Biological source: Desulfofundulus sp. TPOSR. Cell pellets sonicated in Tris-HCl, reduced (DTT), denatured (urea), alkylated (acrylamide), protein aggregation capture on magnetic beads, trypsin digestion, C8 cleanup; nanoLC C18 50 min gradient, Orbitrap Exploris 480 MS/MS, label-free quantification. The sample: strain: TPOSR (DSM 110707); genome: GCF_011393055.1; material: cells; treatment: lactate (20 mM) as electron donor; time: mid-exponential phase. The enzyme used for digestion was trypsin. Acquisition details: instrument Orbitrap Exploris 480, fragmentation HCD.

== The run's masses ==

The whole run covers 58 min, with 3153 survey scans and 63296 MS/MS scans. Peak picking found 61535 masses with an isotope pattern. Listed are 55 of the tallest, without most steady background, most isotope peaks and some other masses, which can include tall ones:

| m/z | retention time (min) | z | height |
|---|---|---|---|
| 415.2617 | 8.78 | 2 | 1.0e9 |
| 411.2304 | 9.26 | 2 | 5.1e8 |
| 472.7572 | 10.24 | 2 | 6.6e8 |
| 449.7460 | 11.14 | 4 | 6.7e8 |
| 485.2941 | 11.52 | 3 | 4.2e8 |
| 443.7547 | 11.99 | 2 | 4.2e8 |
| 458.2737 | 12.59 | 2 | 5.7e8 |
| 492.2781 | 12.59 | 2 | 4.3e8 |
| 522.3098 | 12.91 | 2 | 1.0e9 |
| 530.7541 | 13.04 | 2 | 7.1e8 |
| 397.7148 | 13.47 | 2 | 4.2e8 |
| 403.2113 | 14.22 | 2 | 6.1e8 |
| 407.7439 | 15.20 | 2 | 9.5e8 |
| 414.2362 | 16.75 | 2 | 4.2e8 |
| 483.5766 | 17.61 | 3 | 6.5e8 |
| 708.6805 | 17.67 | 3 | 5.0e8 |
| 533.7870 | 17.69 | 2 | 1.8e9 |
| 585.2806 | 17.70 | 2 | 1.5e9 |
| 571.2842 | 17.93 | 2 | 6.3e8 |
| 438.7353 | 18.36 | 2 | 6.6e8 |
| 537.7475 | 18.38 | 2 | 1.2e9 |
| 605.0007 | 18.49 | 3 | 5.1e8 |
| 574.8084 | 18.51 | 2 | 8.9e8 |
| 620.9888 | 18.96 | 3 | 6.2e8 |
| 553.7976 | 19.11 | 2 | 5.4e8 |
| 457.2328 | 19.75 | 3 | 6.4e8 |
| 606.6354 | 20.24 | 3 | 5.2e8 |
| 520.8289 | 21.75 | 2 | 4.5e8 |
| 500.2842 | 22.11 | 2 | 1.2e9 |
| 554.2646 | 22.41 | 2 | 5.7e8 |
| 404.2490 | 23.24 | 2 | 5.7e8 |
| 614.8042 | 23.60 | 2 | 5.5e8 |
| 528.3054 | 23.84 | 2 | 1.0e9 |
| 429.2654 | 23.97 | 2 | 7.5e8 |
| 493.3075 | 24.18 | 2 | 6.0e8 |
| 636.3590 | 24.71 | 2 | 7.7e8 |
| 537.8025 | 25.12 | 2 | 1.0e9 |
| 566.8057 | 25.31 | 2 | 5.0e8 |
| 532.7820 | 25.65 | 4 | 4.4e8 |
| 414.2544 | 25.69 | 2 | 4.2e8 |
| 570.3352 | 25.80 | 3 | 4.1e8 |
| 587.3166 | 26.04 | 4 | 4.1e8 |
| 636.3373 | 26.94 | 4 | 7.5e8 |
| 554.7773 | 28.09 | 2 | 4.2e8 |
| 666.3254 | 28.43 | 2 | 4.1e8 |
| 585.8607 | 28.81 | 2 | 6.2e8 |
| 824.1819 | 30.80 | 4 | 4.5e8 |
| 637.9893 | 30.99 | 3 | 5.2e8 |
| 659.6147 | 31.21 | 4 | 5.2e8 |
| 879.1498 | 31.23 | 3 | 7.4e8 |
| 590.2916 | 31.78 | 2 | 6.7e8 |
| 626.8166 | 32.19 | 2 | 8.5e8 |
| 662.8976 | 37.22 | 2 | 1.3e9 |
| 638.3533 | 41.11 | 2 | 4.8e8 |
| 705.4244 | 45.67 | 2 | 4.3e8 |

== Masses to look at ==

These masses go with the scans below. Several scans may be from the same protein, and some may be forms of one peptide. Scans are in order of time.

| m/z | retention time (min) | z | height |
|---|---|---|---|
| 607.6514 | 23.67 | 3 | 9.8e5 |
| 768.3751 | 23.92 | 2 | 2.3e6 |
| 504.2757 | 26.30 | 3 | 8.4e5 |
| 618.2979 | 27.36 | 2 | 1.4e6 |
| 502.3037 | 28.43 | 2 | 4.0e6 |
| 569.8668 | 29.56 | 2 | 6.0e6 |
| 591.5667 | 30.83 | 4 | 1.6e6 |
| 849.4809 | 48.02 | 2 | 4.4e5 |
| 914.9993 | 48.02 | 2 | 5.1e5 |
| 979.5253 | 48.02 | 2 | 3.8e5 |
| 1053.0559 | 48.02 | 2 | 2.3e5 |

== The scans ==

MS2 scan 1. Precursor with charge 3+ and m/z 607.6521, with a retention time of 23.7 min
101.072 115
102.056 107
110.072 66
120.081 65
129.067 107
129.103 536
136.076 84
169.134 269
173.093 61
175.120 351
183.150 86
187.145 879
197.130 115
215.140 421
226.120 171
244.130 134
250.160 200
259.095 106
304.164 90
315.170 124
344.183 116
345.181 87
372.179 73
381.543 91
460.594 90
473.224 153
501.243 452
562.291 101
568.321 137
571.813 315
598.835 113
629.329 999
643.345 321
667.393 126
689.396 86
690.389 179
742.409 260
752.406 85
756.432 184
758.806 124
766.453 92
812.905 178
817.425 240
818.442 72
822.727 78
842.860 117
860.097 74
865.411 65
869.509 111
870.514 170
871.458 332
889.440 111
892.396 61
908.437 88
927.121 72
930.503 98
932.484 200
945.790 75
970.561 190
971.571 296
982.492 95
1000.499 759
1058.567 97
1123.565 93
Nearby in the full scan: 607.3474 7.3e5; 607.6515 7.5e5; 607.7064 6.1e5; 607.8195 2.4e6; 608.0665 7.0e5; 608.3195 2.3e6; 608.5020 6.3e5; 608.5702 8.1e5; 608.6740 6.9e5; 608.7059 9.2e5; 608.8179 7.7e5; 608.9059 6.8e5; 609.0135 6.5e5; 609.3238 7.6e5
Proposed peptide: PVTAEVTPHHFTLTDR (speculative)
Protein: Dihydroorotase (pyrC, A0A1M6BSX6, Desulfofundulus thermosubterraneus), if the peptide is right
Ion assignments: 102.056 Imm-E; 110.072 Imm-H; 120.081 Imm-F; 169.134 a2+; 175.120 y1+; 197.130 b2+; 244.130 y4-NH3++; 562.291 y9++; 752.406 y6+; 812.905 y14++; 871.458 y7-H2O+; 889.440 y7+; 932.484 b9+; 1123.565 y9+

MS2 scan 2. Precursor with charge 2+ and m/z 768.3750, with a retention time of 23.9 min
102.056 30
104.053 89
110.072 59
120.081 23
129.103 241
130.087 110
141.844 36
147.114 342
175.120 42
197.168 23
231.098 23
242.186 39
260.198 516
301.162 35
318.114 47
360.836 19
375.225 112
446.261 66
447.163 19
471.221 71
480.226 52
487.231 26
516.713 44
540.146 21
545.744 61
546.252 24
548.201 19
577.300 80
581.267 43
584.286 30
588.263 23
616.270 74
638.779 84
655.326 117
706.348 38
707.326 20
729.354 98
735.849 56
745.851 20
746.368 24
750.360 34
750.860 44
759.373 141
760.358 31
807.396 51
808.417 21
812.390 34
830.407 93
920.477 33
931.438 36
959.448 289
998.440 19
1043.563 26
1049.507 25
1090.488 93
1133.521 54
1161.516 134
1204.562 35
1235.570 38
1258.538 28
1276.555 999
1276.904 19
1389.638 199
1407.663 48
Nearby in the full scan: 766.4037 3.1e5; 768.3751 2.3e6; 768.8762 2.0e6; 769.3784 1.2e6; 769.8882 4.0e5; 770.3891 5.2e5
Proposed peptide: GSRGEELTEMADLK (firm)
Protein: Dihydroorotase (pyrC, A0A1M6BSX6, Desulfofundulus thermosubterraneus)
Ion assignments: 102.056 Imm-E; 104.053 Imm-M; 129.103 y1-H2O+; 130.087 y1-NH3+; 147.114 y1+; 231.098 int. TE; 242.186 y2-H2O+; 260.198 y2+; 301.162 b3+; 318.114 int. MAD; 375.225 y3+; 446.261 y4+; 471.221 b9-H2O++; 480.226 b9++; 487.231 b5+; 545.744 b10++; 577.300 y5+; 581.267 b11++; 616.270 b6+; 638.779 b12++; 706.348 y6+; 729.354 b7+; 759.373 precursor-H2O++; 807.396 y7+; 812.390 b8-H2O+; 830.407 b8+; 920.477 y8+; 959.448 b9+; 1049.507 y9+; 1090.488 b10+; 1161.516 b11+; 1235.570 y11+; 1258.538 b12-H2O+; 1276.555 b12+; 1389.638 b13+

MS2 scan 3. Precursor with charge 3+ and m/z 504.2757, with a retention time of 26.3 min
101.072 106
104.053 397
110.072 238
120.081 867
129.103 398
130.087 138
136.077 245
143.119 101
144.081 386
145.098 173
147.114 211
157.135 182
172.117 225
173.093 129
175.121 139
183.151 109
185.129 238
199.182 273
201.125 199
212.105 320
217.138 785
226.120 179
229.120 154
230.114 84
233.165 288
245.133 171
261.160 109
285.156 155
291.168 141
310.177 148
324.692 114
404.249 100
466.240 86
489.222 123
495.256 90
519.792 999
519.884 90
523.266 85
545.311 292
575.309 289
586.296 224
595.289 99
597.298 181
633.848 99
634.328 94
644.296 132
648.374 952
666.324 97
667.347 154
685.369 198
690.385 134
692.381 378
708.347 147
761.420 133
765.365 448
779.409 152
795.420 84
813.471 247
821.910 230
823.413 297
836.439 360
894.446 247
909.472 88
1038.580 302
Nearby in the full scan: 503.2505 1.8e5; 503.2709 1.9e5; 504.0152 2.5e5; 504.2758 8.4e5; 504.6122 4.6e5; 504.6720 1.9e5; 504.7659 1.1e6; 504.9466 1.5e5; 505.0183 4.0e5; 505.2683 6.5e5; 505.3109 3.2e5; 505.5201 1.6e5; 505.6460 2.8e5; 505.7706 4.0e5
Proposed peptide: MIVEPQKVFYTR (firm)
Protein: a variant or close relative of NADH-quinone oxidoreductase subunit F (SAMN02745219_03254, A0A1M6LVU7, Desulfofundulus thermosubterraneus)
Ion assignments: 101.072 Imm-Q; 104.053 Imm-M; 120.081 Imm-F; 136.077 Imm-Y; 175.121 y1+; 217.138 a2+; 245.133 b2+; 519.792 y8++; 575.309 y9-H2O++; 586.296 y4+; 633.848 y10++; 667.347 y5-H2O+; 685.369 y5+; 690.385 y11++; 813.471 y6+; 1038.580 y8+

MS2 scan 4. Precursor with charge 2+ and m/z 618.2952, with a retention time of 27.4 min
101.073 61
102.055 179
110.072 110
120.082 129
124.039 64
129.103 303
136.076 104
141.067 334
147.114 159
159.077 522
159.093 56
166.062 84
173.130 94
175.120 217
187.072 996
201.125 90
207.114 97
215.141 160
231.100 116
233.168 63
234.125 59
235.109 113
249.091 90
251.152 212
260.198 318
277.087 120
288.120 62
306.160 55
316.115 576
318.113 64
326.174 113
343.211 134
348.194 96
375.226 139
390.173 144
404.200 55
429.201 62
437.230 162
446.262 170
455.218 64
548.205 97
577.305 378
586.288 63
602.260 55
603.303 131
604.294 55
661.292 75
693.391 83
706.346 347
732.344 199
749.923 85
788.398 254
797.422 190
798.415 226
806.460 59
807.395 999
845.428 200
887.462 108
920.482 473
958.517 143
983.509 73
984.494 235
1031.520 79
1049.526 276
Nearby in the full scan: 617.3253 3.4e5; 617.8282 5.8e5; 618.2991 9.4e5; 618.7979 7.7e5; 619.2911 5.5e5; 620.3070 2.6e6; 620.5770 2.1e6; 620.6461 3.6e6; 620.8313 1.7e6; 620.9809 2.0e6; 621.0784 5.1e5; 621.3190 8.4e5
Relative to scan 2, the neutral mass is about 300.16 Da lighter. Recurring here: scan 2's y2+, y3+, y4+, y5+, y6+, y7+, y8+ and y9+. Shifted by that mass: scan 2's b5+ to 187.072 (b2+ here), b6+ to 316.115 (b3+ here), b7+ to 429.201 (b4+ here).
Proposed peptide: GEELTEMADLK (firm)
Protein: Dihydroorotase (pyrC, A0A1M6BSX6, Desulfofundulus thermosubterraneus)
Ion assignments: 102.055 Imm-E; 129.103 y1-H2O+; 147.114 y1+; 159.077 a2+; 187.072 b2+; 215.141 int. LT; 231.100 int. TE; 260.198 y2+; 288.120 a3+; 316.115 b3+; 318.113 int. MAD; 375.226 y3+; 404.200 y7++; 429.201 b4+; 446.262 y4+; 577.305 y5+; 706.346 y6+; 807.395 y7+; 920.482 y8+; 1031.520 y9-H2O+; 1049.526 y9+

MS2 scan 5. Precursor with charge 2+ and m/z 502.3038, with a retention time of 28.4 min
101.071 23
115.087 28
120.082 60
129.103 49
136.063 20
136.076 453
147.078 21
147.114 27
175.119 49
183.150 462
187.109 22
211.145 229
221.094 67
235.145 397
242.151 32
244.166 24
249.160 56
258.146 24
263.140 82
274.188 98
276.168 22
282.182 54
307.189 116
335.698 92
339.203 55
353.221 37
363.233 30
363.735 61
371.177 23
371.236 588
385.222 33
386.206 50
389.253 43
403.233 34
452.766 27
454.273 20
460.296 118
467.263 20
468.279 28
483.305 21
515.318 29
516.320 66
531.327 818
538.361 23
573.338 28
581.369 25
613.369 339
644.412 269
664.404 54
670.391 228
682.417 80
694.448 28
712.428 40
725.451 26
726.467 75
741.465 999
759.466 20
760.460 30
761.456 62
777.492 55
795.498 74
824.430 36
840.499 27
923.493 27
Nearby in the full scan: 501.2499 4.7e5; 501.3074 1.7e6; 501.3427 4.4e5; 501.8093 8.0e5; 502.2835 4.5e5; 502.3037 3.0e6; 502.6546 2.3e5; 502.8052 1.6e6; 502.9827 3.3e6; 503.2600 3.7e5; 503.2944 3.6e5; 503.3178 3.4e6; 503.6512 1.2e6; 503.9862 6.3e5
Proposed peptide: VYPIAALTR (firm)
Protein: Dihydroorotase (pyrC, A0A1M6BSX6, Desulfofundulus thermosubterraneus)
Ion assignments: 136.076 Imm-Y; 175.119 y1+; 183.150 int. PI-CO; 211.145 int. PI; 235.145 a2+; 263.140 b2+; 276.168 y2+; 282.182 int. PIA; 353.221 int. PIAA; 371.236 y7++; 389.253 y3+; 452.766 y8++; 531.327 y5+; 644.412 y6+; 741.465 y7+
Probable second peptide in the scan: EKLTPLLVPLQQK [z=3] - 147.114 y1+; 258.146 b2+; 403.233 y3+; 516.320 y4+; 613.369 y5+; 682.417 b6+; 795.498 b7+

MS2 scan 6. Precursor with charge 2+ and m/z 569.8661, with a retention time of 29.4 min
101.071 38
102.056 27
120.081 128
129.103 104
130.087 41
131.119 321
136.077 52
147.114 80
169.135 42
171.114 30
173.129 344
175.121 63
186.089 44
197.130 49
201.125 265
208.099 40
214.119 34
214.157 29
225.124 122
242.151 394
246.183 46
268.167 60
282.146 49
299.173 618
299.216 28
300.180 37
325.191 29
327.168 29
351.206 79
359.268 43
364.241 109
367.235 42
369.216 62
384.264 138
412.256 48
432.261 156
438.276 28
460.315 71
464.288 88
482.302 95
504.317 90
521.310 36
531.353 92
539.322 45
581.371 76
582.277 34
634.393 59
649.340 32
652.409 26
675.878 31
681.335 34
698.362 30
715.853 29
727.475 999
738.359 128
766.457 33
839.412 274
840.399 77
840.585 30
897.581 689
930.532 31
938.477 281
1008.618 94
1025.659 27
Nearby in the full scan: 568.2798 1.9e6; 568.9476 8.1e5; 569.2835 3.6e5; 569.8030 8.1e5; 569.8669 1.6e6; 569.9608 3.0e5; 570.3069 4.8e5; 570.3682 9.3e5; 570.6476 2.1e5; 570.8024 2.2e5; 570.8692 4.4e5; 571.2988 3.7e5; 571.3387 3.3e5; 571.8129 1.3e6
Proposed peptide: LQGLPVATIVK (firm)
Protein: Dihydroorotase (pyrC, A0A1M6BSX6, Desulfofundulus thermosubterraneus)
Ion assignments: 101.071 Imm-Q; 129.103 y1-H2O+; 130.087 y1-NH3+; 147.114 y1+; 169.135 int. PV-CO; 171.114 int. GL; 186.089 int. QG; 197.130 int. PV; 214.157 a2+; 225.124 b2-NH3+; 242.151 b2+; 246.183 y2+; 268.167 int. GLP; 282.146 b3-NH3+; 299.173 b3+; 359.268 y3+; 364.241 y7++; 367.235 int. GLPV; 369.216 int. PVAT; 384.264 a4+; 412.256 b4+; 460.315 y4+; 482.302 int. PVATI; 504.317 y10-H2O++; 531.353 y5+; 581.371 int. PVATIV; 727.475 y7+; 897.581 y9+; 1008.618 y10-NH3+
Probable second peptide in the scan: TVVTGVEMFR [z=2] - 175.121 y1+; 201.125 b2+; 582.277 y4+; 738.359 y6+; 839.412 y7+; 938.477 y8+

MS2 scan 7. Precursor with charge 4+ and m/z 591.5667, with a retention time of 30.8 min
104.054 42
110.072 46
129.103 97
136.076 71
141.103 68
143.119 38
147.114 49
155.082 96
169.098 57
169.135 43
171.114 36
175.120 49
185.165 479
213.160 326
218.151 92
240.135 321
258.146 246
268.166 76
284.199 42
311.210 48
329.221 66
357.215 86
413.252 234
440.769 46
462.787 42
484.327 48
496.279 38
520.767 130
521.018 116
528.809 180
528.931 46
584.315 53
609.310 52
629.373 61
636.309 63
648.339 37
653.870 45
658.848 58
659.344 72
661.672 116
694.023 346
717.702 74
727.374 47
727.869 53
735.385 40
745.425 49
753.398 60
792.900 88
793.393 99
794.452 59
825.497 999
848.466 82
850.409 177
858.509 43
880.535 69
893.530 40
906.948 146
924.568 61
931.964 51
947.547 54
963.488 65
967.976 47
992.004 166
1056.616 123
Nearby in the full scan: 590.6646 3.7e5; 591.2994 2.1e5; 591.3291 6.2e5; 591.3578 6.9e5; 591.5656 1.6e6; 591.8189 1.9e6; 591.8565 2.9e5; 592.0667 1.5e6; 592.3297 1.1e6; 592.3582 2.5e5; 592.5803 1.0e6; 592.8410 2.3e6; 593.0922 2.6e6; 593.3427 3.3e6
Proposed peptide: LVAPGLIDMHVHFREPGFEAK (firm)
Protein: Dihydroorotase (pyrC, A0A1M6BSX6, Desulfofundulus thermosubterraneus)
Ion assignments: 104.054 Imm-M; 110.072 Imm-H; 129.103 y1-H2O+; 147.114 y1+; 185.165 a2+; 213.160 b2+; 218.151 y2+; 268.166 int. VAP; 284.199 b3+; 496.279 int. PGLID; 520.767 y18++++; 521.018 y18++++ isotope; 528.931 y13+++; 609.310 y10++; 648.339 y6+; 658.848 y11++; 659.344 y11++ isotope; 661.672 y17+++; 694.023 y18+++; 717.702 y19+++; 727.374 y12++; 727.869 y12++ isotope; 792.900 y13++; 850.409 y14++; 906.948 y15++; 963.488 y16++; 992.004 y17++
Probable second peptide in the scan: GSIVPVINLNR [z=2] - 175.120 y1+; 258.146 b3+; 357.215 b4+; 629.373 y5+; 825.497 y7+; 924.568 y8+

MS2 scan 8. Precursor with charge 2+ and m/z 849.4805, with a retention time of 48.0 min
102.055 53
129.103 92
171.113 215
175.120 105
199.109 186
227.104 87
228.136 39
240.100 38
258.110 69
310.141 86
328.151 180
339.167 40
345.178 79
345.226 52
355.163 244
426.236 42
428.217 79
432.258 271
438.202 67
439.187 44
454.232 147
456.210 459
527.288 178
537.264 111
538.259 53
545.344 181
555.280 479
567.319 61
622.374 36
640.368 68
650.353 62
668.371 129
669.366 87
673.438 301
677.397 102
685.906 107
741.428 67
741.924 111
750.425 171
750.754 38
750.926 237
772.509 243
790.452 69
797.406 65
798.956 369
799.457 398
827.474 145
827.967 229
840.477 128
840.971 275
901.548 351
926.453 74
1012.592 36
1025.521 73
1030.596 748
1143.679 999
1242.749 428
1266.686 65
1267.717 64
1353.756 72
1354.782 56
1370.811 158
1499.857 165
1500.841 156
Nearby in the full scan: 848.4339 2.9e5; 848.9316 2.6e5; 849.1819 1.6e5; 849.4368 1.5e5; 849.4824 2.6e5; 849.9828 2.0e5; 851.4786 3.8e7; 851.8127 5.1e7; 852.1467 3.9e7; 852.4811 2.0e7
Proposed peptide: TPEQVIEEVKISGLR (firm)
Protein: NADH-quinone oxidoreductase subunit F (SAMN02745219_03254, A0A1M6LVU7, Desulfofundulus thermosubterraneus)
Ion assignments: 102.055 Imm-E; 171.113 a2+; 175.120 y1+; 199.109 b2+; 227.104 int. PE; 228.136 int. QV; 240.100 int. EQ-H2O; 258.110 int. EQ; 310.141 b3-H2O+; 328.151 b3+; 345.226 y3+; 355.163 int. PEQ; 428.217 a4+; 432.258 y4+; 438.202 b4-H2O+; 439.187 b4-NH3+; 454.232 int. PEQV; 456.210 b4+; 527.288 a5+; 537.264 b5-H2O+; 538.259 b5-NH3+; 545.344 y5+; 555.280 b5+; 567.319 int. PEQVI; 640.368 a6+; 650.353 b6-H2O+; 668.371 b6+; 673.438 y6+; 677.397 y12-NH3++; 685.906 y12++; 741.428 y13-H2O++; 741.924 y13-NH3++; 750.425 y13++; 750.926 y13++ isotope; 772.509 y7+; 790.452 y14-NH3++; 797.406 b7+; 798.956 y14++; 799.457 y14++ isotope; 840.477 precursor-H2O++; 840.971 precursor-NH3++; 901.548 y8+; 926.453 b8+; 1012.592 y9-H2O+; 1025.521 b9+; 1030.596 y9+; 1143.679 y10+; 1242.749 y11+; 1266.686 b11+; 1370.811 y12+; 1499.857 y13+

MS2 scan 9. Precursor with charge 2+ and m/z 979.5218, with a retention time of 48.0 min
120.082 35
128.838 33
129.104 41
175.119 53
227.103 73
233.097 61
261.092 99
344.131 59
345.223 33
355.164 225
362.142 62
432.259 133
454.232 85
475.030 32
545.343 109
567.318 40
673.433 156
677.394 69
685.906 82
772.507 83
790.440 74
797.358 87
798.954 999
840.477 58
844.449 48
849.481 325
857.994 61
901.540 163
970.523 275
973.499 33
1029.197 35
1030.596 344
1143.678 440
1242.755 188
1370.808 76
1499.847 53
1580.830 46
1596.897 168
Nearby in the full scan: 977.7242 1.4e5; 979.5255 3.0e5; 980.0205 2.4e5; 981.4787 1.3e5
Compared with scan 8, the neutral mass is about 260.08 Da heavier. The two peak together, so the shorter may have broken off the longer in the ion source. Recurring here: that scan's y8+, y9+, y10+, y11+, y12+, y12++, y13+ and y14++.
Proposed peptide: EMTPEQVIEEVKISGLR (firm)
Protein: NADH-quinone oxidoreductase subunit F (SAMN02745219_03254, A0A1M6LVU7, Desulfofundulus thermosubterraneus)
Ion assignments: 175.119 y1+; 227.103 int. PE; 233.097 a2+; 261.092 b2+; 344.131 b3-H2O+; 345.223 y3+; 355.164 int. PEQ; 362.142 b3+; 432.259 y4+; 454.232 int. PEQV; 545.343 y5+; 567.318 int. PEQVI; 673.433 y6+; 677.394 y12-NH3++; 685.906 y12++; 772.507 y7+; 790.440 y14-NH3++; 797.358 b7-H2O+; 798.954 y14++; 840.477 y15-H2O++; 849.481 y15++; 901.540 y8+; 970.523 precursor-H2O++; 1030.596 y9+; 1143.678 y10+; 1242.755 y11+; 1370.808 y12+; 1499.847 y13+; 1596.897 y14+

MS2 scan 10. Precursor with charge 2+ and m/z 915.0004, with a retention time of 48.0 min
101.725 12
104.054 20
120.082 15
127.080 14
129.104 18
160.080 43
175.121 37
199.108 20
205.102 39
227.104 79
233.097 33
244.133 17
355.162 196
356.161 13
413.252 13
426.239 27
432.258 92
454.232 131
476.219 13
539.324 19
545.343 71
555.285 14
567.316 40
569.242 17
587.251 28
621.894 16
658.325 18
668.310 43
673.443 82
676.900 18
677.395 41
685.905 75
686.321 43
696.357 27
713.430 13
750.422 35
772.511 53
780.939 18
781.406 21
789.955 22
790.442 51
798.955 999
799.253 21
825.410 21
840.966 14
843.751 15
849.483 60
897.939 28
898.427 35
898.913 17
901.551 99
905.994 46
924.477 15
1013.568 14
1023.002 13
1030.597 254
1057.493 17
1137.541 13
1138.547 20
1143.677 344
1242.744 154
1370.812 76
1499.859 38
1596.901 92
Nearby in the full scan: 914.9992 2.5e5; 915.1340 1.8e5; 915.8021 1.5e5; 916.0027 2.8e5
Relative to scan 9, the neutral mass is about 129.04 Da lighter. The two peak together, so the shorter may have broken off the longer in the ion source. Shared peaks include scan 9's y10+, y11+, y12+, y12++, y13+, y14+, y14++ and y15++. Moved by the same mass: scan 9's b3+ to 233.097 (b2+ here).
Proposed peptide: MTPEQVIEEVKISGLR (firm)
Protein: NADH-quinone oxidoreductase subunit F (SAMN02745219_03254, A0A1M6LVU7, Desulfofundulus thermosubterraneus)
Ion assignments: 104.054 Imm-M; 175.121 y1+; 199.108 int. TP; 205.102 a2+; 227.104 int. PE; 233.097 b2+; 355.162 int. PEQ; 432.258 y4+; 454.232 int. PEQV; 545.343 y5+; 567.316 int. PEQVI; 569.242 b5-H2O+; 587.251 b5+; 658.325 a6+; 668.310 b6-H2O+; 673.443 y6+; 676.900 y12-H2O++; 677.395 y12-NH3++; 685.905 y12++; 686.321 b6+; 696.357 int. PEQVIE; 750.422 y13++; 772.511 y7+; 781.406 b7-H2O+; 789.955 y14-H2O++; 790.442 y14-NH3++; 798.955 y14++; 840.966 y15-NH3++; 849.483 y15++; 901.551 y8+; 905.994 precursor-H2O++; 1013.568 y9-NH3+; 1030.597 y9+; 1057.493 b9+; 1138.547 b10-H2O+; 1143.677 y10+; 1242.744 y11+; 1370.812 y12+; 1499.859 y13+; 1596.901 y14+

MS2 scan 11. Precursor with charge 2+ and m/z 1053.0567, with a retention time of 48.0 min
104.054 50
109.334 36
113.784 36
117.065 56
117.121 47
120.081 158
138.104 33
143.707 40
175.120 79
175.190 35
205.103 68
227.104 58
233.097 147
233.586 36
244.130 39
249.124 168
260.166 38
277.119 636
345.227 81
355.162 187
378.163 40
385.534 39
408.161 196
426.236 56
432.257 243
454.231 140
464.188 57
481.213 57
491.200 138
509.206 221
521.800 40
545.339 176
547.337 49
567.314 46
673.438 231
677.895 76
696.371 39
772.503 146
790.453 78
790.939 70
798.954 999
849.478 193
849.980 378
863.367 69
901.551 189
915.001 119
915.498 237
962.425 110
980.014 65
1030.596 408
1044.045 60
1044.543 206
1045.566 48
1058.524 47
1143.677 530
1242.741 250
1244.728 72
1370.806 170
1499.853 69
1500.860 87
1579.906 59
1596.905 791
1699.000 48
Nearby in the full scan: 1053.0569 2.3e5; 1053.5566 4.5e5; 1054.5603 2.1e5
Against scan 9, this peptide measures about 147.07 Da heavier. The two peak together, so the shorter may have broken off the longer in the ion source. The peaks in common include scan 9's y9+, y10+, y11+, y12+, y13+, y14+, y14++ and y15++. Shifted by that mass: that scan's b2+ to 408.161 (b3+ here), b3+ to 509.206 (b4+ here).
Proposed peptide: FEMTPEQVIEEVKISGLR (firm)
Protein: NADH-quinone oxidoreductase subunit F (SAMN02745219_03254, A0A1M6LVU7, Desulfofundulus thermosubterraneus)
Ion assignments: 104.054 Imm-M; 120.081 Imm-F; 175.120 y1+; 205.103 int. MT-CO; 227.104 int. PE; 233.097 int. MT; 249.124 a2+; 277.119 b2+; 345.227 y3+; 355.162 int. PEQ; 408.161 b3+; 432.257 y4+; 454.231 int. PEQV; 481.213 a4+; 491.200 b4-H2O+; 509.206 b4+; 545.339 y5+; 567.314 int. PEQVI; 673.438 y6+; 772.503 y7+; 798.954 y14++; 849.478 y15++; 849.980 y15++ isotope; 863.367 b7+; 901.551 y8+; 915.001 y16++; 915.498 y16++ isotope; 962.425 b8+; 1030.596 y9+; 1044.045 precursor-H2O++; 1044.543 precursor-NH3++; 1143.677 y10+; 1242.741 y11+; 1370.806 y12+; 1499.853 y13+; 1500.860 y13+ isotope; 1596.905 y14+

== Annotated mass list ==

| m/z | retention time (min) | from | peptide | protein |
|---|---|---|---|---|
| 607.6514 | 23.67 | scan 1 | PVTAEVTPHHFTLTDR (only a guess) | pyrC, if the peptide is right |
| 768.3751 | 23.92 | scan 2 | GSRGEELTEMADLK | pyrC |
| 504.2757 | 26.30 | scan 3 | MIVEPQKVFYTR | a variant or close relative of NADH-quinone oxidoreductase subunit F (A0A1M6LVU7) |
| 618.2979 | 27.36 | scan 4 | GEELTEMADLK | pyrC |
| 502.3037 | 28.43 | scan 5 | VYPIAALTR | pyrC |
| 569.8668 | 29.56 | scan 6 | LQGLPVATIVK | pyrC |
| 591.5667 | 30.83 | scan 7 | LVAPGLIDMHVHFREPGFEAK | pyrC |
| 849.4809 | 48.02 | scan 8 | TPEQVIEEVKISGLR | NADH-quinone oxidoreductase subunit F (A0A1M6LVU7) |
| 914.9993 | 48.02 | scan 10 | MTPEQVIEEVKISGLR | NADH-quinone oxidoreductase subunit F (A0A1M6LVU7) |
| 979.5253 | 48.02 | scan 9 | EMTPEQVIEEVKISGLR | NADH-quinone oxidoreductase subunit F (A0A1M6LVU7) |
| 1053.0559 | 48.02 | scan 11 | FEMTPEQVIEEVKISGLR | NADH-quinone oxidoreductase subunit F (A0A1M6LVU7) |

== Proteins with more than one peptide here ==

- Scans 2, 4, 5, 6 and 7: 5 peptides of Dihydroorotase (pyrC, A0A1M6BSX6, Desulfofundulus thermosubterraneus). These scans cover residues 52-72, 121-143 and 408-418 of its 431 residues. Scan 1 may belong here too.
- Scans 3, 8, 9, 10 and 11: 5 peptides of NADH-quinone oxidoreductase subunit F (SAMN02745219_03254, A0A1M6LVU7, Desulfofundulus thermosubterraneus) or of its close relatives.